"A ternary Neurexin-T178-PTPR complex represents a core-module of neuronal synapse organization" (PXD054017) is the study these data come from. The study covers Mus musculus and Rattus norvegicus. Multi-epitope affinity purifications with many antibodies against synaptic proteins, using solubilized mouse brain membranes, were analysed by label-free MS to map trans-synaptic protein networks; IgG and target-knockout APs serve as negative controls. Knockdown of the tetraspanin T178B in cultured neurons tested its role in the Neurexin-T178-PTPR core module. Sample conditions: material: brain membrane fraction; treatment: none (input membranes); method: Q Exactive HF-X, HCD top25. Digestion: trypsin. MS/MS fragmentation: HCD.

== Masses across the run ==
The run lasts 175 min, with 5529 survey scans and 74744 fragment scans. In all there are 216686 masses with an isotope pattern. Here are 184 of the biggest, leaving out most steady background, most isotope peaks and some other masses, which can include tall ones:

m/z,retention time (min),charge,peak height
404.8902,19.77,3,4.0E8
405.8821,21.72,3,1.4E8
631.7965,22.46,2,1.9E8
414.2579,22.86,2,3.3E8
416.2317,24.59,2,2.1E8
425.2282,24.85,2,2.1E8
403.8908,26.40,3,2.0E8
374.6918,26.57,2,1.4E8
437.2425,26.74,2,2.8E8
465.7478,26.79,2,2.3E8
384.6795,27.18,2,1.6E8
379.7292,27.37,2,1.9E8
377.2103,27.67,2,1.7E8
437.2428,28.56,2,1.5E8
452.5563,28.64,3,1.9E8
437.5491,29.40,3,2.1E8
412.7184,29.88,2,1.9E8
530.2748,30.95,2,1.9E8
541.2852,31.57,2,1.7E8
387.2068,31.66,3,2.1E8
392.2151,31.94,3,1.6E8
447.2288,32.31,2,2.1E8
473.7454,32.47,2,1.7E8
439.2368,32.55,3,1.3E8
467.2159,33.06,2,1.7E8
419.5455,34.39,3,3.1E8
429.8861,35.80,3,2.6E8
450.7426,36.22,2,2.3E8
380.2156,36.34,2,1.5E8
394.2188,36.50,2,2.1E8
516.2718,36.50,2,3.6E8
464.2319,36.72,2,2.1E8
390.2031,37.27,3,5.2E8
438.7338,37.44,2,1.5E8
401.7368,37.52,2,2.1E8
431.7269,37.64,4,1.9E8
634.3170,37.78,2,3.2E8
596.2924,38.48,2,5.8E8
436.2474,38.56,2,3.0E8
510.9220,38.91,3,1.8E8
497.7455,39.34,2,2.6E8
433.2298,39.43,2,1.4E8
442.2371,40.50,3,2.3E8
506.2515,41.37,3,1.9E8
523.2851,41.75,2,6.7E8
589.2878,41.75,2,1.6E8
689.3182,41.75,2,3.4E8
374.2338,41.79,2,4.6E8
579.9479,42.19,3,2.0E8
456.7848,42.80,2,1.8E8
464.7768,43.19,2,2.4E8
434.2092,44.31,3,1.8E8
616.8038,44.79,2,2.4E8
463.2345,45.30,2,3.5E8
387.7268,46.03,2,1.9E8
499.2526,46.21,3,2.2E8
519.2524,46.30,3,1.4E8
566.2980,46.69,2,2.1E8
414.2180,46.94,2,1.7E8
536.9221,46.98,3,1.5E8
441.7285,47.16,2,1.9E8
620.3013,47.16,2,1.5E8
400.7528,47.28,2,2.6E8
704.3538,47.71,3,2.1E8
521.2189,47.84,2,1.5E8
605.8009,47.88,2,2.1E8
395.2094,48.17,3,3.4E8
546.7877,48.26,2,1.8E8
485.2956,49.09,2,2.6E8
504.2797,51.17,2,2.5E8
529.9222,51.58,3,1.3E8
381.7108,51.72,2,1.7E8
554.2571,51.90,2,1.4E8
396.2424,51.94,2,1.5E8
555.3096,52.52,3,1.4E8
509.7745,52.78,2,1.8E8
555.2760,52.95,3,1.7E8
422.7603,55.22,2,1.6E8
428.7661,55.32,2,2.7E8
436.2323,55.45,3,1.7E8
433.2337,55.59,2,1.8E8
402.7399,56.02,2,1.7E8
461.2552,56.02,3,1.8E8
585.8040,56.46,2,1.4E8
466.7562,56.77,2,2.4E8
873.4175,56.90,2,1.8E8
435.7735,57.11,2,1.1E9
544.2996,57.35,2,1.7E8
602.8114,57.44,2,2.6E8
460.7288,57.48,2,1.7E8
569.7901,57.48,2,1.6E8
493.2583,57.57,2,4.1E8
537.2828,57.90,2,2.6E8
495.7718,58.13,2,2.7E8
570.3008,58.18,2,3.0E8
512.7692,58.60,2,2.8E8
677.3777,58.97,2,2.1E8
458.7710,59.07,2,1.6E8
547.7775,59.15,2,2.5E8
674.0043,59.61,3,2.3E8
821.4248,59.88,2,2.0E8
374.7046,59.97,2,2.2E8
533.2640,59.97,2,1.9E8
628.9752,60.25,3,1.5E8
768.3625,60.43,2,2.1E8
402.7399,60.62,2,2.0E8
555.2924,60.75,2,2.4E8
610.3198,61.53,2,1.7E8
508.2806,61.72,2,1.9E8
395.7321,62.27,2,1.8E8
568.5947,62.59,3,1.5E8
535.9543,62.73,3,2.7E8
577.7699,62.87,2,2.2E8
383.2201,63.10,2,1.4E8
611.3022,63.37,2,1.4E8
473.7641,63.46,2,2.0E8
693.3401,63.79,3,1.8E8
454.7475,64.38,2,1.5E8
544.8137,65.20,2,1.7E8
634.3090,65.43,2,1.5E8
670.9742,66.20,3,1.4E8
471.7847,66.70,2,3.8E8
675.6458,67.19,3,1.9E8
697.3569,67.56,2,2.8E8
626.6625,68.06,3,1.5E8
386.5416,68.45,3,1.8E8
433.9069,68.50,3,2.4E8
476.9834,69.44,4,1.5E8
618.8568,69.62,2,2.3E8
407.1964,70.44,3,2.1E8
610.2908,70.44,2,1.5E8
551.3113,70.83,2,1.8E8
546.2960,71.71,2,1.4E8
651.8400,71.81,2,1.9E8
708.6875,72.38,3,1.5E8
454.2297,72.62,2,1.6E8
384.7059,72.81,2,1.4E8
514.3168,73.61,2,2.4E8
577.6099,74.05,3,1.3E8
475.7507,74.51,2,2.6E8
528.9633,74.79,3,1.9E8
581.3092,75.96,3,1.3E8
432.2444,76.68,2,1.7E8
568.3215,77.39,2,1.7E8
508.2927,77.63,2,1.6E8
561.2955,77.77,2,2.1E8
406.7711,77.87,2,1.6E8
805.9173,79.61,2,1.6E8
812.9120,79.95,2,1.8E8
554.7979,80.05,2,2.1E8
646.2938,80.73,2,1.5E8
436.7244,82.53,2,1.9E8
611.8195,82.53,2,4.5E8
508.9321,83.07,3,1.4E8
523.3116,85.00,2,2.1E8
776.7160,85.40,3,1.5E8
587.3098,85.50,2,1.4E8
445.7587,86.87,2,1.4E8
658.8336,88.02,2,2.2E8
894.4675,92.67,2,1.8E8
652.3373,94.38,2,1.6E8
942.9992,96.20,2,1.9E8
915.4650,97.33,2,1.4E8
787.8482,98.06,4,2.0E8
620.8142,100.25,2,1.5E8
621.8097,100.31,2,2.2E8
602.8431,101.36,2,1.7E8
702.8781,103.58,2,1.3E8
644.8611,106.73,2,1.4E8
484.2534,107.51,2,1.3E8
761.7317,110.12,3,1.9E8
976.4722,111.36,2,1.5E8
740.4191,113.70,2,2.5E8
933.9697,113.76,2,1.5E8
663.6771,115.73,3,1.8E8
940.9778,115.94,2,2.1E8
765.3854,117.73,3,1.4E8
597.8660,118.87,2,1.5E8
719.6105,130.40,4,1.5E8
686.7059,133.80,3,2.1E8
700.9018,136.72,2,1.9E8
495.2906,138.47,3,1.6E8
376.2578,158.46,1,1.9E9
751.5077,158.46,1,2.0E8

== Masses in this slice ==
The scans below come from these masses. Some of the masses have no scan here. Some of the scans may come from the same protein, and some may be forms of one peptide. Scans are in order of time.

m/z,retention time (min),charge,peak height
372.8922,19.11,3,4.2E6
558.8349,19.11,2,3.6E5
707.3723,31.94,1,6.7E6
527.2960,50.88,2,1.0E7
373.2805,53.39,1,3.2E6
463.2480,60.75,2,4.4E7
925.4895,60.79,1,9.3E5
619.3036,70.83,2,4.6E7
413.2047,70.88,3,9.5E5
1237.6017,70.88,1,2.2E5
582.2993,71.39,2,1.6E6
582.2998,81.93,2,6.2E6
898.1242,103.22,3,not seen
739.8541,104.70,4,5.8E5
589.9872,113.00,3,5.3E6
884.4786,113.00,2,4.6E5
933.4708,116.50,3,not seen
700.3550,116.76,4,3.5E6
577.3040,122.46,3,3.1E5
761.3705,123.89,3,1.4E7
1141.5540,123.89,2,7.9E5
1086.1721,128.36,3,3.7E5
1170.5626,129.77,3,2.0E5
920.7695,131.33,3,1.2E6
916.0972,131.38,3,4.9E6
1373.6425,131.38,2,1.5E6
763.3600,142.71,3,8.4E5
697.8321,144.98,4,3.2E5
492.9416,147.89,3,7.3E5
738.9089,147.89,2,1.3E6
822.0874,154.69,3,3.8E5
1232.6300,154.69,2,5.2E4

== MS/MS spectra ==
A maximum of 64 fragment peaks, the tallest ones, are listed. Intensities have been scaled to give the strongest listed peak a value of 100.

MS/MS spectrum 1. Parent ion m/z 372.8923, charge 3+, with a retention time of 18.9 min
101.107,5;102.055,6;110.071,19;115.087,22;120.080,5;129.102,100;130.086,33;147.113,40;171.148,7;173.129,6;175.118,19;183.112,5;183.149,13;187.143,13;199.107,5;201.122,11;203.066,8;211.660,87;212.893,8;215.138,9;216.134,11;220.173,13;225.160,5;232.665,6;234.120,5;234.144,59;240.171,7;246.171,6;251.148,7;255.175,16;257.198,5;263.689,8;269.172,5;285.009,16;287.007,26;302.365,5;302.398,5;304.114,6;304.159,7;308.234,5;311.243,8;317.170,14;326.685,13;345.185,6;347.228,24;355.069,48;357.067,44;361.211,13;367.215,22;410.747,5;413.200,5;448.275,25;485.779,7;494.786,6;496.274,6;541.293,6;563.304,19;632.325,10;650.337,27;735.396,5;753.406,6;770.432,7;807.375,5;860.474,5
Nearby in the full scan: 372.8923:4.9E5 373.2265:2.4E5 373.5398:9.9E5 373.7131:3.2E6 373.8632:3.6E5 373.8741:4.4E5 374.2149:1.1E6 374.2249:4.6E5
Top candidate: KKPISDTISK 0.99
Source protein: Formin-2 (Fmn2, Q9JL04)
Identified fragments:
m/z 147.113: y1
m/z 234.144: y2
m/z 347.228: y3
m/z 448.275: y4
m/z 563.304: y5
m/z 650.337: y6
m/z 860.474: y8
m/z 494.786: y9^2
m/z 257.198: b2
m/z 129.102: b2^2
m/z 770.432: b7
m/z 485.779: b9^2
m/z 130.086: y1-17
m/z 216.134: y2-18
m/z 632.325: y6-18
m/z 240.171: b2-17
m/z 269.172: b5-17^2
m/z 326.685: b6-17^2
m/z 753.406: b7-17
m/z 101.107: a1
m/z 367.215: p-17^3
m/z 173.129: IS-28 internal
m/z 183.112: IS-18 internal
m/z 187.143: TI-28 internal
m/z 201.122: IS internal
m/z 203.066: SD internal
m/z 215.138: TI internal
m/z 304.114: SDT internal
m/z 413.200: PISD internal

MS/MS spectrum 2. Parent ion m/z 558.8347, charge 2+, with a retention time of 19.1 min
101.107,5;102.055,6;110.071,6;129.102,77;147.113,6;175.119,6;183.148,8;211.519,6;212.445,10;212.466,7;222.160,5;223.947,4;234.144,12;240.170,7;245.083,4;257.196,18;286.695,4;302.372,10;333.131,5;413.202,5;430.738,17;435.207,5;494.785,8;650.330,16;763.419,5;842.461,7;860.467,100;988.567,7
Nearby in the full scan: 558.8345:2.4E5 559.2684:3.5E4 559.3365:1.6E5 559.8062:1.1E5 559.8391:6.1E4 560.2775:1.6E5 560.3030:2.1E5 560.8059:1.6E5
The same neutral mass as scan 1, in a different charge state and at about the same time. The peaks in common include that scan's b2, y1, y2, y6, y8 and y9^2.
Top candidate: KKPISDTISK 0.99
Source protein: Formin-2 (Fmn2, Q9JL04)
Identified fragments:
m/z 147.113: y1
m/z 234.144: y2
m/z 650.330: y6
m/z 763.419: y7
m/z 860.467: y8
m/z 430.738: y8^2
m/z 988.567: y9
m/z 494.785: y9^2
m/z 257.196: b2
m/z 129.102: y1-18
m/z 842.461: y8-18
m/z 240.170: b2-17
m/z 101.107: a1
m/z 413.202: PISD internal

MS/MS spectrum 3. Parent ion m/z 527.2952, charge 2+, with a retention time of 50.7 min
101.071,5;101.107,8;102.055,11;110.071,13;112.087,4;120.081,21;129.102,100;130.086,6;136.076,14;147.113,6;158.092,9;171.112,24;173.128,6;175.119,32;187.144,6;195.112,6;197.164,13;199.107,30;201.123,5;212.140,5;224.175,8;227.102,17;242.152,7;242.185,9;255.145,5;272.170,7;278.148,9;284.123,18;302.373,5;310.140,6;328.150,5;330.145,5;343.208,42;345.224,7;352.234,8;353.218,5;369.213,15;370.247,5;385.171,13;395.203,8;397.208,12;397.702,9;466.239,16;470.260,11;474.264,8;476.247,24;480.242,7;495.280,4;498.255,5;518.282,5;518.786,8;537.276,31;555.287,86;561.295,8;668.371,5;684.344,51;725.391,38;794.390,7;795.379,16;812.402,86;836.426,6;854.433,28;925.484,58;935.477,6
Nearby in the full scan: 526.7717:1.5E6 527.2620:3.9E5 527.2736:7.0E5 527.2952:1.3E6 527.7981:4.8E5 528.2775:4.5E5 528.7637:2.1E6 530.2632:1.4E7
Top candidate: KLQFAAGYR 0.99
Source protein: Contactin-associated protein 1 (Cntnap1, O54991)
Identified fragments:
m/z 175.119: y1
m/z 395.203: y3
m/z 466.239: y4
m/z 537.276: y5
m/z 684.344: y6
m/z 812.402: y7
m/z 925.484: y8
m/z 242.185: b2
m/z 370.247: b3
m/z 158.092: y1-17
m/z 795.379: y7-17
m/z 224.175: b2-18
m/z 352.234: b3-18
m/z 353.218: b3-17
m/z 101.107: a1
m/z 518.786: p-17^2
m/z 101.071: imm(Q)
m/z 112.087: imm(R-17)
m/z 120.081: imm(F)
m/z 136.076: imm(Y)
Further peaks fit a co-eluting peptide: TPEGLPDAPR (2+, m/z 526.77): b2 199.107, y2 272.170, b3 328.150, y3 343.208, b4 385.171, b5 498.255, y5 555.287, y6 668.371, y7 725.391, y8 854.433

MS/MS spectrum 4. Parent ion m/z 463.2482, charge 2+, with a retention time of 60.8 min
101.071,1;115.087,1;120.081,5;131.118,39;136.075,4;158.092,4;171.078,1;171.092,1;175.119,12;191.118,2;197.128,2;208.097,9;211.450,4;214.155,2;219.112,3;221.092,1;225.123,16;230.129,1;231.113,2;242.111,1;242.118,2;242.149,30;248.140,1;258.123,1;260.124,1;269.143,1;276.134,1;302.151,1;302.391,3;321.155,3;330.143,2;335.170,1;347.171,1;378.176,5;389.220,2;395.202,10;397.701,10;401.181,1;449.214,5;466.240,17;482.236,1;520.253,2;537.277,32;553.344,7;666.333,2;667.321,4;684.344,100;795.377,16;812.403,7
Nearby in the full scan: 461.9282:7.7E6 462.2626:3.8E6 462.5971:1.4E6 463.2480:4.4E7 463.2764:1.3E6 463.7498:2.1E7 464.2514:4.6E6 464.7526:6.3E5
Relative to scan 3, the neutral mass is about 128.09 Da lighter. The peaks in common include scan 3's y1, y3, y4, y5, y6 and y7. Shifted by that mass: scan 3's b3 to 242.149 (b2 here).
Top candidate: LQFAAGYR 0.99
Source protein: Contactin-associated protein 1 (Cntnap1, O54991)
Identified fragments:
m/z 175.119: y1
m/z 395.202: y3
m/z 466.240: y4
m/z 537.277: y5
m/z 269.143: y5^2
m/z 684.344: y6
m/z 812.403: y7
m/z 242.149: b2
m/z 389.220: b3
m/z 158.092: y1-17
m/z 321.155: y2-17
m/z 378.176: y3-17
m/z 449.214: y4-17
m/z 520.253: y5-17
m/z 667.321: y6-17
m/z 795.377: y7-17
m/z 225.123: b2-17
m/z 214.155: a2
m/z 191.118: FA-28 internal
m/z 219.112: FA internal
m/z 221.092: GY internal
m/z 248.140: QF-28 internal
m/z 276.134: QF internal
m/z 347.171: QFA internal
m/z 101.071: imm(Q)
m/z 120.081: imm(F)
m/z 136.075: imm(Y)

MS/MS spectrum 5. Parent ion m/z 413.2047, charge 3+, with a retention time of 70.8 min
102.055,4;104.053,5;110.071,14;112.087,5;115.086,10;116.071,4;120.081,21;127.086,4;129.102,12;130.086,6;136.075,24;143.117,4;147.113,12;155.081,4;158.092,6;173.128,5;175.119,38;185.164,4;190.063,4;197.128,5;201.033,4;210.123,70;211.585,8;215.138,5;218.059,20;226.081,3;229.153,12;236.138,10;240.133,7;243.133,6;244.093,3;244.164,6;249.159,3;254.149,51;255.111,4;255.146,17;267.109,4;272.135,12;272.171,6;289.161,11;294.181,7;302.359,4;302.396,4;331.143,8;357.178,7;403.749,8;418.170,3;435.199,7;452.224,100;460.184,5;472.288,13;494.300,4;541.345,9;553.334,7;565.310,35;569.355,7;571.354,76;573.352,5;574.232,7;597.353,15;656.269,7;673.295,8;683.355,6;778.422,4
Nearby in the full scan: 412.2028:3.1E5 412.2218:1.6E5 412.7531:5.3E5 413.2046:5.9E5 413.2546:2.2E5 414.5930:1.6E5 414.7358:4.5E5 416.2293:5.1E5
Top candidate: GC[Carbamidomethyl]IENVIYNR 0.99
Source protein: Contactin-associated protein 1 (Cntnap1, O54991)
Identified fragments:
m/z 175.119: y1
m/z 289.161: y2
m/z 452.224: y3
m/z 565.310: y4
m/z 778.422: y6
m/z 218.059: b2
m/z 331.143: b3
m/z 460.184: b4
m/z 574.232: b5
m/z 673.295: b6
m/z 158.092: y1-17
m/z 272.135: y2-17
m/z 435.199: y3-17
m/z 656.269: b6-17
m/z 190.063: a2
m/z 357.178: IEN internal
m/z 102.055: imm(E)
m/z 112.087: imm(R-17)
m/z 136.075: imm(Y)

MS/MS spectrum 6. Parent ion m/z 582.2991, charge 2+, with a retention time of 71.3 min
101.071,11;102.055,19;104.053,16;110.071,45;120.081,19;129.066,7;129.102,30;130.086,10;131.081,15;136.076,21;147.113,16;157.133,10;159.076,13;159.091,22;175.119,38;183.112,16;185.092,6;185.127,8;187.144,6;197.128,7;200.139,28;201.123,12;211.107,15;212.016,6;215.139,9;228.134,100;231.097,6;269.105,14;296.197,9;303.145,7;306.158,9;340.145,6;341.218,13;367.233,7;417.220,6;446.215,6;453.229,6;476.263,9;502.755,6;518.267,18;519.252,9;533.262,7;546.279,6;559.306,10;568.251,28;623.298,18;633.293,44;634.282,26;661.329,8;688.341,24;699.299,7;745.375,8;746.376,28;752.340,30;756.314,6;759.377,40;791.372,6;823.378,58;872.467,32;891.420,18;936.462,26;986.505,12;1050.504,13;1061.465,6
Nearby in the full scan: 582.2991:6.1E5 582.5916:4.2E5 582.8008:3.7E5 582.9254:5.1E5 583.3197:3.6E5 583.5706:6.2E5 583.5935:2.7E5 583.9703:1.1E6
Top candidate: INIAEM[Oxidation]AVMR 0.99
Source protein: Contactin-associated protein 1 (Cntnap1, O54991)
Identified fragments:
m/z 175.119: y1
m/z 306.158: y2
m/z 476.263: y4
m/z 623.298: y5
m/z 752.340: y6
m/z 823.378: y7
m/z 936.462: y8
m/z 1050.504: y9
m/z 228.134: b2
m/z 341.218: b3
m/z 759.377: b7
m/z 559.306: y5-64
m/z 688.341: y6-64
m/z 872.467: y8-64
m/z 986.505: y9-64
m/z 211.107: b2-17
m/z 200.139: a2
m/z 102.055: imm(E)
m/z 104.053: imm(M)

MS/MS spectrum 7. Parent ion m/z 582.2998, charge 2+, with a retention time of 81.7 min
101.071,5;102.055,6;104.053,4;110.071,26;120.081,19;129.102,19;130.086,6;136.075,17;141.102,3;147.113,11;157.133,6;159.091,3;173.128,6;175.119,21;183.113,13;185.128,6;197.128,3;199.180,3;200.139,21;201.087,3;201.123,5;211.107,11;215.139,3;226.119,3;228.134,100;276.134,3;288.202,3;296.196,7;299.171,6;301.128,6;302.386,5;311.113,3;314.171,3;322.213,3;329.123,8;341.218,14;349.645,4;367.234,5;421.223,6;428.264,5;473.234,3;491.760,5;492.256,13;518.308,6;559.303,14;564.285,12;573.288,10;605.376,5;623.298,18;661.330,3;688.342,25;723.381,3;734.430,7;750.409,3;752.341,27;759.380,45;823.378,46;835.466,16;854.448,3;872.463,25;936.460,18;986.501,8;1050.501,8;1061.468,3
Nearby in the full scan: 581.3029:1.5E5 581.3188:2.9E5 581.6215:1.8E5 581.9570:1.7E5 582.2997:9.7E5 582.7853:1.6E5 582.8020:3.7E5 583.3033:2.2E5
Same precursor as scan 6, but 10 min later. A modification may sit on another residue here, which would move the fragments between the two sites. Recurring here: that scan's b2, b3, y1, y5, y6, y7, y8 and y9.
Top candidate: INIAEMAVM[Oxidation]R 0.95
Source protein: Contactin-associated protein 1 (Cntnap1, O54991)
Identified fragments:
m/z 175.119: y1
m/z 421.223: y3
m/z 492.256: y4
m/z 623.298: y5
m/z 752.341: y6
m/z 823.378: y7
m/z 936.460: y8
m/z 1050.501: y9
m/z 228.134: b2
m/z 341.218: b3
m/z 428.264: y4-64
m/z 559.303: y5-64
m/z 688.342: y6-64
m/z 759.380: y7-64
m/z 872.463: y8-64
m/z 986.501: y9-64
m/z 211.107: b2-17
m/z 200.139: a2
m/z 573.288: p-18^2
m/z 157.133: IA-28 internal
m/z 185.128: IA internal
m/z 201.087: AE internal
m/z 299.171: NIA internal
m/z 314.171: IAE internal
m/z 102.055: imm(E)
m/z 104.053: imm(M)

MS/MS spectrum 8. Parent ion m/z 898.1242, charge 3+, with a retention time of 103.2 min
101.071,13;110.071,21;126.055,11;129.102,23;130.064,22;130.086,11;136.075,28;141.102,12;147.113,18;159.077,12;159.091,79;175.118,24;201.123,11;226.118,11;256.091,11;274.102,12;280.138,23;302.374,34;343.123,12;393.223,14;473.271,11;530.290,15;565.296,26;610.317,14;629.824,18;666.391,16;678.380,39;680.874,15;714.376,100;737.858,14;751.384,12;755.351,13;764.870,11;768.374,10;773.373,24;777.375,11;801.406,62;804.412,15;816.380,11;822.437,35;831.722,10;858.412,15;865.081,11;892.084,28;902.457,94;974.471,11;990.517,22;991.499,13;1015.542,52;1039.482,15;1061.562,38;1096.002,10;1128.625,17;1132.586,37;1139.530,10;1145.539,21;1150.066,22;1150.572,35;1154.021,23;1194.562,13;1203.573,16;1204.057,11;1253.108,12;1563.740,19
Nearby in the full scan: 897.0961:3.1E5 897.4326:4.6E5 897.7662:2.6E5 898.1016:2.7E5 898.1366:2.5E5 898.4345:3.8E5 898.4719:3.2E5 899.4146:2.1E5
Top candidate: APPEGLLGSPAAASGESALLTSPSGPQTK selected as M+1 0.65; alternatively another sequence or form 0.35
Source protein: Formin-2 (Fmn2, Q9JL04), if the peptide is right
Identified fragments:
m/z 147.113: y1
m/z 473.271: y4
m/z 530.290: y5
m/z 714.376: y7
m/z 801.406: y8
m/z 902.457: y9
m/z 1015.542: y10
m/z 1128.625: y11
m/z 565.296: b6
m/z 678.380: b7
m/z 822.437: b9
m/z 990.517: b11
m/z 1061.562: b12
m/z 1132.586: b13
m/z 1563.740: b18
m/z 129.102: y1-18
m/z 130.086: y1-17
m/z 804.412: b9-18
m/z 141.102: a2
m/z 159.077: AS internal
m/z 226.118: PQ internal
m/z 256.091: SGE-18 internal
m/z 274.102: SGE internal
m/z 101.071: imm(Q)

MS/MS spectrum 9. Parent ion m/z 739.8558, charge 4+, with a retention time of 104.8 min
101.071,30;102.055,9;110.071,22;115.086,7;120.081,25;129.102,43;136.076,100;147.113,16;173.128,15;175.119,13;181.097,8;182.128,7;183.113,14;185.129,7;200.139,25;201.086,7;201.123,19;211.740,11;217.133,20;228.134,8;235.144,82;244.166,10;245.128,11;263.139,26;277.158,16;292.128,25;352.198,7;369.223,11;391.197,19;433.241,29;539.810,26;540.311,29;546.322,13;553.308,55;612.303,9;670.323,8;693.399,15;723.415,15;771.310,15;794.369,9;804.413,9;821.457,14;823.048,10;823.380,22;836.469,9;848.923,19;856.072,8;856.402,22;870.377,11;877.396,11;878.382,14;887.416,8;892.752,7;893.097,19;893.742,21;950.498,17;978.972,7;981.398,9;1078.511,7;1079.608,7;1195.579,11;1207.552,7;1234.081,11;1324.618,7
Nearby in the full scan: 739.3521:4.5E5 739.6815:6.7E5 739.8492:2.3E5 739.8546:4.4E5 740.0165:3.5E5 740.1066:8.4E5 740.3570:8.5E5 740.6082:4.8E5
Top candidate: VYQVSSAEHMQPFKENMEQFISQAK 0.99
Source protein: Formin-2 (Fmn2, Q9JL04)
Identified fragments:
m/z 147.113: y1
m/z 433.241: y4
m/z 546.322: y5
m/z 693.399: y6
m/z 821.457: y7
m/z 950.498: y8
m/z 1195.579: y10
m/z 1324.618: y11
m/z 848.923: y14^2
m/z 1234.081: y21^2
m/z 823.048: y21^3
m/z 856.072: y22^3
m/z 263.139: b2
m/z 391.197: b3
m/z 129.102: y1-18
m/z 200.139: y2-18
m/z 201.123: y2-17
m/z 804.413: y7-17
m/z 245.128: b2-18
m/z 235.144: a2
m/z 201.086: AE internal
m/z 228.134: QV internal
m/z 292.128: YQ internal
m/z 101.071: imm(Q)
m/z 102.055: imm(E)
m/z 110.071: imm(H)
m/z 120.081: imm(F)
m/z 136.076: imm(Y)
m/z 823.380: y21^3 13C
m/z 856.402: y22^3 13C

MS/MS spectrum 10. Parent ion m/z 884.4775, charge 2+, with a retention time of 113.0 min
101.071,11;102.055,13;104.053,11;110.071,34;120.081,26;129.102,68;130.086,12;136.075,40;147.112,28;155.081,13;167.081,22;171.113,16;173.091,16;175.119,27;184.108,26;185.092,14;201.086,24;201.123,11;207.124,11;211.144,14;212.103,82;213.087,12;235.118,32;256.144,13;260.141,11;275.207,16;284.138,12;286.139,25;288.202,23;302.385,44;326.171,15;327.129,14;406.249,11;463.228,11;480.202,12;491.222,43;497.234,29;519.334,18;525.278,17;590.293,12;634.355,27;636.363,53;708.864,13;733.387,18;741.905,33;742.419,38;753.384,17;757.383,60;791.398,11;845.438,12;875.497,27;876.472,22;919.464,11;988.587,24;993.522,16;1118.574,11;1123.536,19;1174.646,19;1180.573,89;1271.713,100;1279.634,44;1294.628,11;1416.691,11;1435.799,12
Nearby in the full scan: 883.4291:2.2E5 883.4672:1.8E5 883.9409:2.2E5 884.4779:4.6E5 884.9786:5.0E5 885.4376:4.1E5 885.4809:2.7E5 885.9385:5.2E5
Top candidate: IGDPNPWLQIDLMKK 0.99
Source protein: Contactin-associated protein 1 (Cntnap1, O54991)
Identified fragments:
m/z 147.112: y1
m/z 275.207: y2
m/z 406.249: y3
m/z 519.334: y4
m/z 634.355: y5
m/z 875.497: y7
m/z 988.587: y8
m/z 1174.646: y9
m/z 1271.713: y10
m/z 636.363: y10^2
m/z 741.905: y12^2
m/z 171.113: b2
m/z 286.139: b3
m/z 497.234: b5
m/z 129.102: y1-18
m/z 130.086: y1-17
m/z 733.387: y12-17^2
m/z 480.202: b5-17
m/z 327.129: DPN internal
m/z 525.278: PWLQ internal
m/z 753.384: PWLQID internal
m/z 101.071: imm(Q)
m/z 104.053: imm(M)
m/z 742.419: y12^2 13C

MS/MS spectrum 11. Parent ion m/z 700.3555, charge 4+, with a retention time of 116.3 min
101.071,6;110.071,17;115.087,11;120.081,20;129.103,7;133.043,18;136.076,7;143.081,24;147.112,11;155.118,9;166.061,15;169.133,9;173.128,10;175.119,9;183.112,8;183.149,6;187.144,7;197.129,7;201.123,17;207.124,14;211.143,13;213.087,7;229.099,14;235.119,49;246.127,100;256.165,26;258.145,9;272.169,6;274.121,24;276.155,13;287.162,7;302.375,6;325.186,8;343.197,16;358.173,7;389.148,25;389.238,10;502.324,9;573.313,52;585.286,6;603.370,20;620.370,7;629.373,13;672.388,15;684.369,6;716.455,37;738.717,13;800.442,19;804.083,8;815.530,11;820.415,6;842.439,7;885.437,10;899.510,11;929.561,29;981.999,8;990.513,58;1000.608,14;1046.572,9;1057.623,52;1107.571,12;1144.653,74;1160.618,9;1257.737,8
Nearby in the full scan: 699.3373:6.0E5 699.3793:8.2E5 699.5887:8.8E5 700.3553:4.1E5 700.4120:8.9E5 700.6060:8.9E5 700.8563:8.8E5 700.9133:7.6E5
Top candidate: C[Carbamidomethyl]LDPVPHPINFGGPHNFVQVPGFPR 0.99
Source protein: Contactin-associated protein 1 (Cntnap1, O54991)
Identified fragments:
m/z 175.119: y1
m/z 272.169: y2
m/z 573.313: y5
m/z 287.162: y5^2
m/z 672.388: y6
m/z 800.442: y7
m/z 899.510: y8
m/z 1046.572: y9
m/z 1160.618: y10
m/z 885.437: y16^2
m/z 990.513: y18^2
m/z 1107.571: y20^2
m/z 738.717: y20^3
m/z 804.083: y22^3
m/z 842.439: y23^3
m/z 274.121: b2
m/z 389.148: b3
m/z 981.999: y18-17^2
m/z 133.043: a1
m/z 246.127: a2
m/z 169.133: PV-28 internal
m/z 183.149: PI-28 internal
m/z 197.129: PV internal
m/z 207.124: PH-28 internal
m/z 211.143: PI internal
m/z 213.087: DP internal
m/z 235.119: PH internal
m/z 325.186: PIN internal
m/z 101.071: imm(Q)
m/z 110.071: imm(H)
m/z 120.081: imm(F)
Further peaks fit a co-eluting peptide: AALSGANVLTLIEK (2+, m/z 700.41): b2 143.081, y1 147.112, b3 256.165, y2 276.155, b4 343.197, y3 389.238, y4 502.324, y5 603.370, b8 684.369, y6 716.455, y7 815.530, y8 929.561, y9 1000.608, y10 1057.623, y11 1144.653, y12 1257.737

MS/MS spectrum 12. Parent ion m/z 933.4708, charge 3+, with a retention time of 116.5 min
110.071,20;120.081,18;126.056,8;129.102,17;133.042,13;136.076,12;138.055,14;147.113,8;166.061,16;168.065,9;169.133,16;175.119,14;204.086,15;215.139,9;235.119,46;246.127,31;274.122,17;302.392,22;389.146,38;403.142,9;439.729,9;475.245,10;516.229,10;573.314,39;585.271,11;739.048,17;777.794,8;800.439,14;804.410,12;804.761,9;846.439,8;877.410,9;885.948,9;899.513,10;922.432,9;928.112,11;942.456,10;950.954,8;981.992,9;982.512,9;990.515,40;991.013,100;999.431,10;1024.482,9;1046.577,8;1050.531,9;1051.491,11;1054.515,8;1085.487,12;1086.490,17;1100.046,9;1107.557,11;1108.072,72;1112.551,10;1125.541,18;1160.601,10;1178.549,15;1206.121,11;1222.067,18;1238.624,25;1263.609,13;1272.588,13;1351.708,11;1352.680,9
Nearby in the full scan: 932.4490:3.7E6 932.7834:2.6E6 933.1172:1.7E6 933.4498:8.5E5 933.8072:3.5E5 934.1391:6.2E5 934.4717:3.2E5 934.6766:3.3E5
Same neutral mass as scan 11, in a different charge state and at about the same time. Shared peaks include scan 11's b3, y1, y5, y7, y8, y9, y18^2 and y20^2.
Top candidate: C[Carbamidomethyl]LDPVPHPINFGGPHNFVQVPGFPR 0.90
Source protein: Contactin-associated protein 1 (Cntnap1, O54991)
Identified fragments:
m/z 175.119: y1
m/z 573.314: y5
m/z 800.439: y7
m/z 899.513: y8
m/z 1046.577: y9
m/z 990.515: y18^2
m/z 1107.557: y20^2
m/z 274.122: b2
m/z 389.146: b3
m/z 585.271: b5
m/z 981.992: y18-17^2
m/z 1050.531: y19-17^2
m/z 1125.541: b10-18
m/z 133.042: a1
m/z 246.127: a2
m/z 235.119: PH internal
m/z 110.071: imm(H)
m/z 120.081: imm(F)

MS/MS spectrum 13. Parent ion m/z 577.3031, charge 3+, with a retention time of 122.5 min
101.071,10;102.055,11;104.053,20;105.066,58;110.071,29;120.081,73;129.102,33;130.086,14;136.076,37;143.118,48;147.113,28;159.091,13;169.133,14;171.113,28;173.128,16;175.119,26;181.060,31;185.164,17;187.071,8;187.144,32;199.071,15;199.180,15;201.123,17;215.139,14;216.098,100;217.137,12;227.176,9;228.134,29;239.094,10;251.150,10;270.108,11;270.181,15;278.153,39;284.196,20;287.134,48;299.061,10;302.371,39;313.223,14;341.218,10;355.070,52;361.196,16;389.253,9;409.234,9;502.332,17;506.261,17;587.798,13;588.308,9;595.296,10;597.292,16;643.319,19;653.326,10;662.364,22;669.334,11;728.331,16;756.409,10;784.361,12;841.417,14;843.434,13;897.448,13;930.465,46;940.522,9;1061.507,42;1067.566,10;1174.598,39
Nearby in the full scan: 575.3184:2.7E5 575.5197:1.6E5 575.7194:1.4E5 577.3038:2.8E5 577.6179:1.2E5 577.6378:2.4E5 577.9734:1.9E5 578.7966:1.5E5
Top candidate: SQAVGILMSSLHLDMK 0.99
Source protein: Formin-2 (Fmn2, Q9JL04)
Identified fragments:
m/z 147.113: y1
m/z 278.153: y2
m/z 506.261: y4
m/z 643.319: y5
m/z 756.409: y6
m/z 843.434: y7
m/z 930.465: y8
m/z 1061.507: y9
m/z 1174.598: y10
m/z 587.798: y10^2
m/z 216.098: b2
m/z 287.134: b3
m/z 129.102: y1-18
m/z 130.086: y1-17
m/z 199.071: b2-17
m/z 270.108: b3-17
m/z 228.134: AVG internal
m/z 270.181: VGI internal
m/z 284.196: GIL internal
m/z 341.218: AVGI internal
m/z 101.071: imm(Q)
m/z 104.053: imm(M)
m/z 110.071: imm(H)
m/z 588.308: y10^2 13C

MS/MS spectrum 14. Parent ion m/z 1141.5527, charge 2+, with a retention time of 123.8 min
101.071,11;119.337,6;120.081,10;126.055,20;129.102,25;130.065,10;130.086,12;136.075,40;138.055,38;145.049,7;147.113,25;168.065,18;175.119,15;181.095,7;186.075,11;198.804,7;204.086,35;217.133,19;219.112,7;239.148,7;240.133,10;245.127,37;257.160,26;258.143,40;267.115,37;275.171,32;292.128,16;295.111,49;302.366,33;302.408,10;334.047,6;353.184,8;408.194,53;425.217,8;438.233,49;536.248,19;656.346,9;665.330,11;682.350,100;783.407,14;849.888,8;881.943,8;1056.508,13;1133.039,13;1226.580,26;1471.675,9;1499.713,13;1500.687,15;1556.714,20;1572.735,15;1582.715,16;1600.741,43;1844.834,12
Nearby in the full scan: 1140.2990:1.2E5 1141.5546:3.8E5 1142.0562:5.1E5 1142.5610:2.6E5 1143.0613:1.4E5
Top candidate: YMLLYGDRVDSWTPFYQK 0.90
Source protein: Contactin-associated protein 1 (Cntnap1, O54991)
Identified fragments:
m/z 147.113: y1
m/z 275.171: y2
m/z 438.233: y3
m/z 682.350: y5
m/z 783.407: y6
m/z 1056.508: y8
m/z 295.111: b2
m/z 408.194: b3
m/z 1226.580: b10
m/z 1499.713: b12
m/z 1600.741: b13
m/z 1844.834: b15
m/z 129.102: y1-18
m/z 130.086: y1-17
m/z 257.160: y2-18
m/z 258.143: y2-17
m/z 665.330: y5-17
m/z 1582.715: b13-18
m/z 267.115: a2
m/z 1572.735: a13
m/z 1133.039: p-17^2
m/z 217.133: ML-28 internal
m/z 245.127: ML internal
m/z 292.128: YQ internal
m/z 536.248: PFYQ internal
m/z 101.071: imm(Q)
m/z 120.081: imm(F)
m/z 136.075: imm(Y)

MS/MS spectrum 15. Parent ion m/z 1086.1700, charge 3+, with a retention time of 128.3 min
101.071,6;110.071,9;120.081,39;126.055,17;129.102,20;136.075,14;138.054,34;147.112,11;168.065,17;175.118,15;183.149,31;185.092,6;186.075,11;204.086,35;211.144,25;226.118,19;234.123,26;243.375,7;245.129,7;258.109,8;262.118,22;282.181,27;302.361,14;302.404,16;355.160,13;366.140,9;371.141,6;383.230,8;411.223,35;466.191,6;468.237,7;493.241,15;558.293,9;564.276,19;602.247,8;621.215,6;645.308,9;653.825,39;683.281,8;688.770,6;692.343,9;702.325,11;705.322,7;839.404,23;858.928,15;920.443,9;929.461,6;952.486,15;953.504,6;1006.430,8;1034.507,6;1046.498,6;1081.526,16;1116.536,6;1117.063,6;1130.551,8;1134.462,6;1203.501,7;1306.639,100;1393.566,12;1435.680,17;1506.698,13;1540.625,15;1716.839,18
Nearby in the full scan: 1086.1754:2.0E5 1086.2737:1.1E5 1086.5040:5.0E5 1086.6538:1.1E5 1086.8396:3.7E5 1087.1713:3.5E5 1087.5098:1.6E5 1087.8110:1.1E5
Top candidate: NFDEDAGKEQC[Carbamidomethyl]VFPLAEPQELFQASQMK 0.99
Source protein: Formin-2 (Fmn2, Q9JL04)
Identified fragments:
m/z 147.112: y1
m/z 493.241: y4
m/z 564.276: y5
m/z 692.343: y6
m/z 839.404: y7
m/z 952.486: y8
m/z 1081.526: y9
m/z 1306.639: y11
m/z 653.825: y11^2
m/z 1435.680: y12
m/z 1716.839: y15
m/z 858.928: y15^2
m/z 262.118: b2
m/z 621.215: b5
m/z 1134.462: b10
m/z 1393.566: b12
m/z 1540.625: b13
m/z 129.102: y1-18
m/z 468.237: y8-17^2
m/z 645.308: y11-17^2
m/z 688.770: b12-17^2
m/z 234.123: a2
m/z 183.149: PL-28 internal
m/z 211.144: PL internal
m/z 226.118: PQ internal
m/z 245.129: FP internal
m/z 258.109: EQ internal
m/z 282.181: PLA internal
m/z 355.160: EPQ internal
m/z 411.223: PLAE internal
m/z 101.071: imm(Q)
m/z 120.081: imm(F)
m/z 953.504: y8 13C

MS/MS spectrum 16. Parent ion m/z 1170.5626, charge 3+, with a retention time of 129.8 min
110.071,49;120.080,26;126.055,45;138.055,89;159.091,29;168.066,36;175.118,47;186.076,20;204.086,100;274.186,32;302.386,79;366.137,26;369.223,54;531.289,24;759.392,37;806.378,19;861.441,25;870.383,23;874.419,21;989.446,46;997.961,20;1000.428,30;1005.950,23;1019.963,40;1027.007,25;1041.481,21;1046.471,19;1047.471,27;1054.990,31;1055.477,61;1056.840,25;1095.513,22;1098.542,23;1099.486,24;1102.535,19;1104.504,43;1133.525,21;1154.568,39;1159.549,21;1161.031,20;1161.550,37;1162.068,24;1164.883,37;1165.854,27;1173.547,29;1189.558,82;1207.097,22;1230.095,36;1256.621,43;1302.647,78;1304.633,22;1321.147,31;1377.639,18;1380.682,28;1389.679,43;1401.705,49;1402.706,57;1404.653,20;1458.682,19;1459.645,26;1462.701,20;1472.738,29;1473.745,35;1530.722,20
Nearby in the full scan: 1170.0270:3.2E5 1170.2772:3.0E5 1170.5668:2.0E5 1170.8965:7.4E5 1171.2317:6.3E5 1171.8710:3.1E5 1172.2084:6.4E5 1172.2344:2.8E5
Top candidate: LNDGFWHEVNFVAQENHAVISIDDVEGAEVR 0.90
Source protein: Contactin-associated protein 1 (Cntnap1, O54991)
Identified fragments:
m/z 175.118: y1
m/z 274.186: y2
m/z 531.289: y5
m/z 759.392: y7
m/z 874.419: y8
m/z 989.446: y9
m/z 1102.535: y10
m/z 1189.558: y11
m/z 1302.647: y12
m/z 1401.705: y13
m/z 1472.738: y14
m/z 870.383: b7
m/z 1458.682: b12
m/z 1054.990: b18^2
m/z 1104.504: b19^2
m/z 1161.031: b20^2
m/z 1380.682: y25-17^2
m/z 1046.471: b18-17^2
m/z 1095.513: b19-18^2
m/z 1164.883: p-17^3
m/z 110.071: imm(H)
m/z 120.080: imm(F)
m/z 159.091: imm(W)
m/z 1055.477: b18^2 13C
m/z 1161.550: b20^2 13C
m/z 1162.068: b20^2 13C2
m/z 1402.706: y13 13C
m/z 1473.745: y14 13C

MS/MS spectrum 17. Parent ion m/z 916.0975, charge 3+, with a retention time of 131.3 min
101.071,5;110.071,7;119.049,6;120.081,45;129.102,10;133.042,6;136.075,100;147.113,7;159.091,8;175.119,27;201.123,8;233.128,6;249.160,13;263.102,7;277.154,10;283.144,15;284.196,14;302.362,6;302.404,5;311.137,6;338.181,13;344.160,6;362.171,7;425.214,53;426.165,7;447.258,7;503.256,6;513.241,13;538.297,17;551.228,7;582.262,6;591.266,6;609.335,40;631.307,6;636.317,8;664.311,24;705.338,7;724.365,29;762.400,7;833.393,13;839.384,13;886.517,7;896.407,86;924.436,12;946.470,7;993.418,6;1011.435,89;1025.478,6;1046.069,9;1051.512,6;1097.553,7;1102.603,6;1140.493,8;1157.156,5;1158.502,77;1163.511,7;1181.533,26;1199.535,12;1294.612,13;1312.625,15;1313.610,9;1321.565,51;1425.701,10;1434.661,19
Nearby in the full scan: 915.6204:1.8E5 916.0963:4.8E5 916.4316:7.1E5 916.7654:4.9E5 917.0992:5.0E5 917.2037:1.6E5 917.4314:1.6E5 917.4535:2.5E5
Top candidate: LGIYGC[Carbamidomethyl]PYTSSILYFDGDDAISYR 0.99
Source protein: Contactin-associated protein 1 (Cntnap1, O54991)
Identified fragments:
m/z 175.119: y1
m/z 338.181: y2
m/z 425.214: y3
m/z 538.297: y4
m/z 609.335: y5
m/z 724.365: y6
m/z 839.384: y7
m/z 896.407: y8
m/z 1011.435: y9
m/z 1158.502: y10
m/z 1321.565: y11
m/z 1434.661: y12
m/z 284.196: b3
m/z 447.258: b4
m/z 664.311: b6
m/z 1025.478: b9
m/z 1199.535: b11
m/z 1312.625: b12
m/z 1425.701: b13
m/z 993.418: y9-18
m/z 1140.493: y10-18
m/z 1181.533: b11-18
m/z 1294.612: b12-18
m/z 636.317: a6
m/z 201.123: SI internal
m/z 249.160: IY-28 internal
m/z 263.102: FD internal
m/z 277.154: IY internal
m/z 283.144: YF-28 internal
m/z 311.137: YF internal
m/z 344.160: PYT-18 internal
m/z 362.171: PYT internal
m/z 426.165: YFD internal
m/z 120.081: imm(F)
m/z 133.042: imm(C(cam))
m/z 136.075: imm(Y)
m/z 1313.610: b12 13C

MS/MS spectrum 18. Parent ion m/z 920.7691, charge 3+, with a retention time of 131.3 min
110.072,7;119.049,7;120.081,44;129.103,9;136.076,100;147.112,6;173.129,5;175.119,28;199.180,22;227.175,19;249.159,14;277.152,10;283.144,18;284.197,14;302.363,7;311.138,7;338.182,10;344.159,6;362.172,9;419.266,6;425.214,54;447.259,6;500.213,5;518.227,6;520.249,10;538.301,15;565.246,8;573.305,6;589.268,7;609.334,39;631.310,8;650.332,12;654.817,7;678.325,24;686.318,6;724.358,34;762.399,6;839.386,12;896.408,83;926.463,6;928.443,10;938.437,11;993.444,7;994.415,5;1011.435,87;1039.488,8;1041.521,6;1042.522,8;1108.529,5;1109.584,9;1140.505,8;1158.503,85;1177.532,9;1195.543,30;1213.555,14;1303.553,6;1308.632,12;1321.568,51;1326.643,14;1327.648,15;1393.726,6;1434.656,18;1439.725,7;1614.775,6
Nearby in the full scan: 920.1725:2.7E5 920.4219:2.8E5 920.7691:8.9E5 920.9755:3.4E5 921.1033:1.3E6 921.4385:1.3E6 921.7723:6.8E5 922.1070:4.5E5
Relative to scan 17, the neutral mass is about 14.01 Da heavier. The peaks in common include that scan's y5, y6, y7, y8, y9, y10, y11 and y12. Moved by the same mass: that scan's b6 to 678.325, b9 to 1039.488, b11 to 1213.555, b12 to 1326.643, b13 to 1439.725.
Top candidate: LGIYGC[Propionamide]PYTSSILYFDGDDAISYR 0.70; alternatively another sequence or form 0.30
Source protein: Contactin-associated protein 1 (Cntnap1, O54991), if the peptide is right
Identified fragments:
m/z 175.119: y1
m/z 338.182: y2
m/z 425.214: y3
m/z 538.301: y4
m/z 609.334: y5
m/z 724.358: y6
m/z 839.386: y7
m/z 896.408: y8
m/z 1011.435: y9
m/z 1158.503: y10
m/z 1321.568: y11
m/z 1434.656: y12
m/z 284.197: b3
m/z 447.259: b4
m/z 678.325: b6
m/z 938.437: b8
m/z 1039.488: b9
m/z 1213.555: b11
m/z 1326.643: b12
m/z 1439.725: b13
m/z 994.415: y9-17
m/z 1140.505: y10-18
m/z 1303.553: y11-18
m/z 1195.543: b11-18
m/z 1308.632: b12-18
m/z 419.266: a4
m/z 650.332: a6
m/z 199.180: IL-28 internal
m/z 227.175: IL internal
m/z 249.159: IY-28 internal
m/z 277.152: IY internal
m/z 283.144: YF-28 internal
m/z 311.138: YF internal
m/z 344.159: PYT-18 internal
m/z 362.172: PYT internal
m/z 120.081: imm(F)
m/z 136.076: imm(Y)
m/z 1327.648: b12 13C

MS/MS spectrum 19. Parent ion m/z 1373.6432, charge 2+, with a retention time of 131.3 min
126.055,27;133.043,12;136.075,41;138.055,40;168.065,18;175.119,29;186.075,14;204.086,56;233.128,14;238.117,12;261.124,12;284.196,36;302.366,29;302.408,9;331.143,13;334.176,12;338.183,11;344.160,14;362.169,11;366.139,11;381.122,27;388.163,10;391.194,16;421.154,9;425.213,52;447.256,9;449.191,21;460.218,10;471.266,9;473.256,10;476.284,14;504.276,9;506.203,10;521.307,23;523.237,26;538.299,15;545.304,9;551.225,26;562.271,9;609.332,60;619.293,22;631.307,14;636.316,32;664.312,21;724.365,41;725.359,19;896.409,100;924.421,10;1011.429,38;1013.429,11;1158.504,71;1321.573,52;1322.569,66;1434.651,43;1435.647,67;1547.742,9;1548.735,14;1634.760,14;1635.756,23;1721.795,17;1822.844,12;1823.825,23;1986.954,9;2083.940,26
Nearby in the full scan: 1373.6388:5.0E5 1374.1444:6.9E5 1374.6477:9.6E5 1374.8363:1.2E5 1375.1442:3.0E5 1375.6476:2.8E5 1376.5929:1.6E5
The same neutral mass as scan 17, at another charge and at about the same time. Recurring here: that scan's y4, y5, y6, y8, y9, y10, y11 and y12.
Top candidate: LGIYGC[Carbamidomethyl]PYTSSILYFDGDDAISYR 0.99
Source protein: Contactin-associated protein 1 (Cntnap1, O54991)
Identified fragments:
m/z 175.119: y1
m/z 338.183: y2
m/z 425.213: y3
m/z 538.299: y4
m/z 609.332: y5
m/z 724.365: y6
m/z 896.409: y8
m/z 1011.429: y9
m/z 1158.504: y10
m/z 1321.573: y11
m/z 1434.651: y12
m/z 1547.742: y13
m/z 1634.760: y14
m/z 1721.795: y15
m/z 1822.844: y16
m/z 284.196: b3
m/z 447.256: b4
m/z 504.276: b5
m/z 664.312: b6
m/z 924.421: b8
m/z 476.284: a5
m/z 636.316: a6
m/z 233.128: PY-28 internal
m/z 261.124: PY internal
m/z 334.176: GIY internal
m/z 344.160: PYT-18 internal
m/z 362.169: PYT internal
m/z 381.122: YGC[Carbamidomethyl] internal
m/z 391.194: GIYG internal
m/z 421.154: C[Carbamidomethyl]PY internal
m/z 133.043: imm(C(cam))
m/z 136.075: imm(Y)
m/z 725.359: y6 13C
m/z 1322.569: y11 13C
m/z 1435.647: y12 13C
m/z 1548.735: y13 13C
m/z 1635.756: y14 13C
m/z 1823.825: y16 13C

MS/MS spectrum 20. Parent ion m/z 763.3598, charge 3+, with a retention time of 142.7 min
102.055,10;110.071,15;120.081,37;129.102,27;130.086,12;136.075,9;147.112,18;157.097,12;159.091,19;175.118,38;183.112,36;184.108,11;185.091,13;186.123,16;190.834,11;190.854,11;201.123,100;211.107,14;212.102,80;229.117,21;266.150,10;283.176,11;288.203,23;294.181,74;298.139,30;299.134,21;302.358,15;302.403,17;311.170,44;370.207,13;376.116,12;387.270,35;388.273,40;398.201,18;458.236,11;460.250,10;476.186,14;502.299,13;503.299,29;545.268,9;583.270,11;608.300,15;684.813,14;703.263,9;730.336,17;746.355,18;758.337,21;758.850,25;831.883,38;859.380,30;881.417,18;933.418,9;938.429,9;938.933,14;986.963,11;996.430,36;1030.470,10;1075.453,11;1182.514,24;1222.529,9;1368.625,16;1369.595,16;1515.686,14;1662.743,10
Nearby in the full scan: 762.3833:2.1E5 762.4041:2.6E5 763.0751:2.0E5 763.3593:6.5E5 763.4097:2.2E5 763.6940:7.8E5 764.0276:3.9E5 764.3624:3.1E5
Top candidate: EVSPNVFFSVWHEFSSDFK 0.99
Source protein: Formin-2 (Fmn2, Q9JL04)
Identified fragments:
m/z 147.112: y1
m/z 294.181: y2
m/z 583.270: y5
m/z 730.336: y6
m/z 859.380: y7
m/z 996.430: y8
m/z 1182.514: y9
m/z 1368.625: y11
m/z 684.813: y11^2
m/z 1515.686: y12
m/z 758.337: y12^2
m/z 1662.743: y13
m/z 831.883: y13^2
m/z 881.417: y14^2
m/z 938.429: y15^2
m/z 986.963: y16^2
m/z 1030.470: y17^2
m/z 229.117: b2
m/z 129.102: y1-18
m/z 130.086: y1-17
m/z 211.107: b2-18
m/z 298.139: b3-18
m/z 608.300: b6-18
m/z 102.055: a1
m/z 201.123: a2
m/z 157.097: SP-28 internal
m/z 184.108: PN-28 internal
m/z 185.091: SP internal
m/z 212.102: PN internal
m/z 299.134: SPN internal
m/z 311.170: PNV internal
m/z 398.201: VSPN internal
m/z 458.236: PNVF internal
m/z 110.071: imm(H)
m/z 120.081: imm(F)
m/z 159.091: imm(W)
m/z 758.850: y12^2 13C
m/z 938.933: y15^2 13C

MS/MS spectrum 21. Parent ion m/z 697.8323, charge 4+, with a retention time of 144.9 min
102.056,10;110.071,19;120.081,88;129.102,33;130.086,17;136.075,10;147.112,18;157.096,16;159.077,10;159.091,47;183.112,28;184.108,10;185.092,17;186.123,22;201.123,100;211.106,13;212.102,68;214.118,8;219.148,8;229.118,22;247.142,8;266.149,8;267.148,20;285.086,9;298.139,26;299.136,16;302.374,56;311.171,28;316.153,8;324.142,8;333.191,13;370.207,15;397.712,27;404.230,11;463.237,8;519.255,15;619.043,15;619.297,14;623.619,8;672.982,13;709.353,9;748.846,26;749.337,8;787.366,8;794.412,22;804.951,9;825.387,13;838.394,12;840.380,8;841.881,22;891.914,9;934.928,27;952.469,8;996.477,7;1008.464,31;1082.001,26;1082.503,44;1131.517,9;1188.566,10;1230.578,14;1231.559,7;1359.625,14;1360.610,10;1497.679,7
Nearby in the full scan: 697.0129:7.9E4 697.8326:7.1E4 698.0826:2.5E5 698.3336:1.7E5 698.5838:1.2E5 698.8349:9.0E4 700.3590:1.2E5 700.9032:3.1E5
Compared with scan 20, this peptide measures about 500.24 Da heavier. Shared peaks include scan 20's b2 and y1. Shifted by that mass, divided by the ion's charge: scan 20's y2 to 794.412 (y6 here), y6 to 1230.578 (y10 here), y7 to 1359.625 (y11 here), y11^2 to 934.928 (y15^2 here), y12^2 to 1008.464 (y16^2 here).
Top candidate: EVSPNVFFSVWHEFSSDFKDAWK 0.99
Source protein: Formin-2 (Fmn2, Q9JL04)
Identified fragments:
m/z 147.112: y1
m/z 333.191: y2
m/z 404.230: y3
m/z 519.255: y4
m/z 794.412: y6
m/z 397.712: y6^2
m/z 996.477: y8
m/z 1230.578: y10
m/z 1359.625: y11
m/z 748.846: y12^2
m/z 841.881: y13^2
m/z 934.928: y15^2
m/z 623.619: y15^3
m/z 1008.464: y16^2
m/z 1082.001: y17^2
m/z 1188.566: y19^2
m/z 619.043: y20^4
m/z 229.118: b2
m/z 316.153: b3
m/z 129.102: y1-18
m/z 130.086: y1-17
m/z 211.106: b2-18
m/z 298.139: b3-18
m/z 102.056: a1
m/z 201.123: a2
m/z 157.096: SP-28 internal
m/z 184.108: PN-28 internal
m/z 185.092: SP internal
m/z 186.123: NV-28 internal
m/z 212.102: PN internal
m/z 214.118: NV internal
m/z 219.148: VF-28 internal
m/z 247.142: VF internal
m/z 299.136: SPN internal
m/z 311.171: PNV internal
m/z 324.142: WH internal
m/z 110.071: imm(H)
m/z 120.081: imm(F)
m/z 159.091: imm(W)
m/z 619.297: y20^4 13C
m/z 749.337: y12^2 13C
m/z 1082.503: y17^2 13C
m/z 1360.610: y11 13C

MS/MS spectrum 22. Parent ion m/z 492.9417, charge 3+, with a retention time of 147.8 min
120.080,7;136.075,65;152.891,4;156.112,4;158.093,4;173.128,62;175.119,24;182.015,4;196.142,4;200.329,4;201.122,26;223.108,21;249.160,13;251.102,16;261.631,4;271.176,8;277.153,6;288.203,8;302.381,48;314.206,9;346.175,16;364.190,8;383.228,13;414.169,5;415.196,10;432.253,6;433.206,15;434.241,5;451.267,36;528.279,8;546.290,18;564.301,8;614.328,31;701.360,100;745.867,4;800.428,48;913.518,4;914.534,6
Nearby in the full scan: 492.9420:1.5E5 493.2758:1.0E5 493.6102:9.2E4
Top candidate: SLLSYIVSYYLR 0.99
Source protein: Formin-2 (Fmn2, Q9JL04)
Identified fragments:
m/z 175.119: y1
m/z 288.203: y2
m/z 451.267: y3
m/z 614.328: y4
m/z 701.360: y5
m/z 800.428: y6
m/z 913.518: y7
m/z 201.122: b2
m/z 314.206: b3
m/z 564.301: b5
m/z 158.093: y1-17
m/z 271.176: y2-17
m/z 434.241: y3-17
m/z 383.228: b4-18
m/z 546.290: b5-18
m/z 173.128: a2
m/z 223.108: SY-28 internal
m/z 249.160: YI-28 internal
m/z 251.102: SY internal
m/z 277.153: YI internal
m/z 346.175: LSY-18 internal
m/z 364.190: LSY internal
m/z 414.169: SYY internal
m/z 136.075: imm(Y)

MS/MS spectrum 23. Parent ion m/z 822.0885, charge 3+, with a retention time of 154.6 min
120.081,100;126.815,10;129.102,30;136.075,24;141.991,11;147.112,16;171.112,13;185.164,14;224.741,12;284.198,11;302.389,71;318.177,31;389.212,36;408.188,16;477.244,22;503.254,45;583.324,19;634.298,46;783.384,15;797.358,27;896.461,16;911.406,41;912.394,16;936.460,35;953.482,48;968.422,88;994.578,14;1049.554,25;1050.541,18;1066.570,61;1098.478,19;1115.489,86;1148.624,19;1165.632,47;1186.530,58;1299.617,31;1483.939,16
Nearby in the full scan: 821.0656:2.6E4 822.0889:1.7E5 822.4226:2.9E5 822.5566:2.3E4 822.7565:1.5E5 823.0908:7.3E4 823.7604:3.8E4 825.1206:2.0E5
Top candidate: NGPGVMQVLGLVLAFGNYMNAGNK 0.99
Source protein: Formin-2 (Fmn2, Q9JL04)
Identified fragments:
m/z 147.112: y1
m/z 318.177: y3
m/z 389.212: y4
m/z 503.254: y5
m/z 634.298: y6
m/z 797.358: y7
m/z 911.406: y8
m/z 968.422: y9
m/z 1115.489: y10
m/z 1186.530: y11
m/z 1299.617: y12
m/z 783.384: b8
m/z 896.461: b9
m/z 953.482: b10
m/z 1066.570: b11
m/z 1165.632: b12
m/z 129.102: y1-18
m/z 1098.478: y10-17
m/z 408.188: b5-17
m/z 936.460: b10-17
m/z 1049.554: b11-17
m/z 1148.624: b12-17
m/z 171.112: LG internal
m/z 284.198: LGL internal
m/z 120.081: imm(F)
m/z 136.075: imm(Y)
m/z 912.394: y8 13C
m/z 1050.541: b11-17 13C

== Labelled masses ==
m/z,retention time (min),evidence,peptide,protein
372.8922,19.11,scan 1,KKPISDTISK,Fmn2
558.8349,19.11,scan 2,KKPISDTISK,Fmn2
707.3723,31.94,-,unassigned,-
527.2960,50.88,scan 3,KLQFAAGYR,Cntnap1
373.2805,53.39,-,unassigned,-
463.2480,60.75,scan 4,LQFAAGYR,Cntnap1
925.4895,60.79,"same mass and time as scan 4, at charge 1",LQFAAGYR,Cntnap1
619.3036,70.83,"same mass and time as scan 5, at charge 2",GC[Carbamidomethyl]IENVIYNR,Cntnap1
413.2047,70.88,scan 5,GC[Carbamidomethyl]IENVIYNR,Cntnap1
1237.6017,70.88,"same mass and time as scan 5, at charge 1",GC[Carbamidomethyl]IENVIYNR,Cntnap1
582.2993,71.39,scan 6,INIAEM[Oxidation]AVMR,Cntnap1
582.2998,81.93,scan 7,INIAEMAVM[Oxidation]R,Cntnap1
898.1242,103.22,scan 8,APPEGLLGSPAAASGESALLTSPSGPQTK selected as M+1 (uncertain),"Fmn2, if the peptide is right"
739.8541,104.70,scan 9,VYQVSSAEHMQPFKENMEQFISQAK,Fmn2
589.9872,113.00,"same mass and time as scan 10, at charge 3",IGDPNPWLQIDLMKK,Cntnap1
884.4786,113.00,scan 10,IGDPNPWLQIDLMKK,Cntnap1
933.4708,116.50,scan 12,C[Carbamidomethyl]LDPVPHPINFGGPHNFVQVPGFPR,Cntnap1
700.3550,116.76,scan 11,C[Carbamidomethyl]LDPVPHPINFGGPHNFVQVPGFPR,Cntnap1
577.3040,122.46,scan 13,SQAVGILMSSLHLDMK,Fmn2
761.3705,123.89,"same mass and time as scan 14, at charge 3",YMLLYGDRVDSWTPFYQK,Cntnap1
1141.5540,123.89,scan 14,YMLLYGDRVDSWTPFYQK,Cntnap1
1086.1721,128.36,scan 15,NFDEDAGKEQC[Carbamidomethyl]VFPLAEPQELFQASQMK,Fmn2
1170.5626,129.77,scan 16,LNDGFWHEVNFVAQENHAVISIDDVEGAEVR,Cntnap1
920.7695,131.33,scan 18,LGIYGC[Propionamide]PYTSSILYFDGDDAISYR (uncertain),"Cntnap1, if the peptide is right"
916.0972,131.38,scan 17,LGIYGC[Carbamidomethyl]PYTSSILYFDGDDAISYR,Cntnap1
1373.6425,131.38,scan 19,LGIYGC[Carbamidomethyl]PYTSSILYFDGDDAISYR,Cntnap1
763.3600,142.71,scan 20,EVSPNVFFSVWHEFSSDFK,Fmn2
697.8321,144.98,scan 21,EVSPNVFFSVWHEFSSDFKDAWK,Fmn2
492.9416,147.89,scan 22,SLLSYIVSYYLR,Fmn2
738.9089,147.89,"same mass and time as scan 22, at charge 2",SLLSYIVSYYLR,Fmn2
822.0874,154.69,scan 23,NGPGVMQVLGLVLAFGNYMNAGNK,Fmn2
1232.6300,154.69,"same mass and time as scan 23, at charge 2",NGPGVMQVLGLVLAFGNYMNAGNK,Fmn2

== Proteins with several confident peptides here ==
- Scans 1, 2, 9, 13, 15, 20, 21, 22 and 23: 8 peptides of Formin-2 (Fmn2, Q9JL04). These scans cover residues 1197-1206, 1221-1236, 1339-1362, 1389-1428, 1453-1477 and 1511-1533 of its 1578 residues. Scan 8 may belong here too.
- Scans 3, 4, 5, 6, 7, 10, 11, 12, 14, 16, 17 and 19: 9 peptides of Contactin-associated protein 1 (Cntnap1, O54991). These scans cover residues 66-80, 101-118, 164-187, 323-342, 356-380 and 431-470 of its 1385 residues. Scan 18 may belong here too.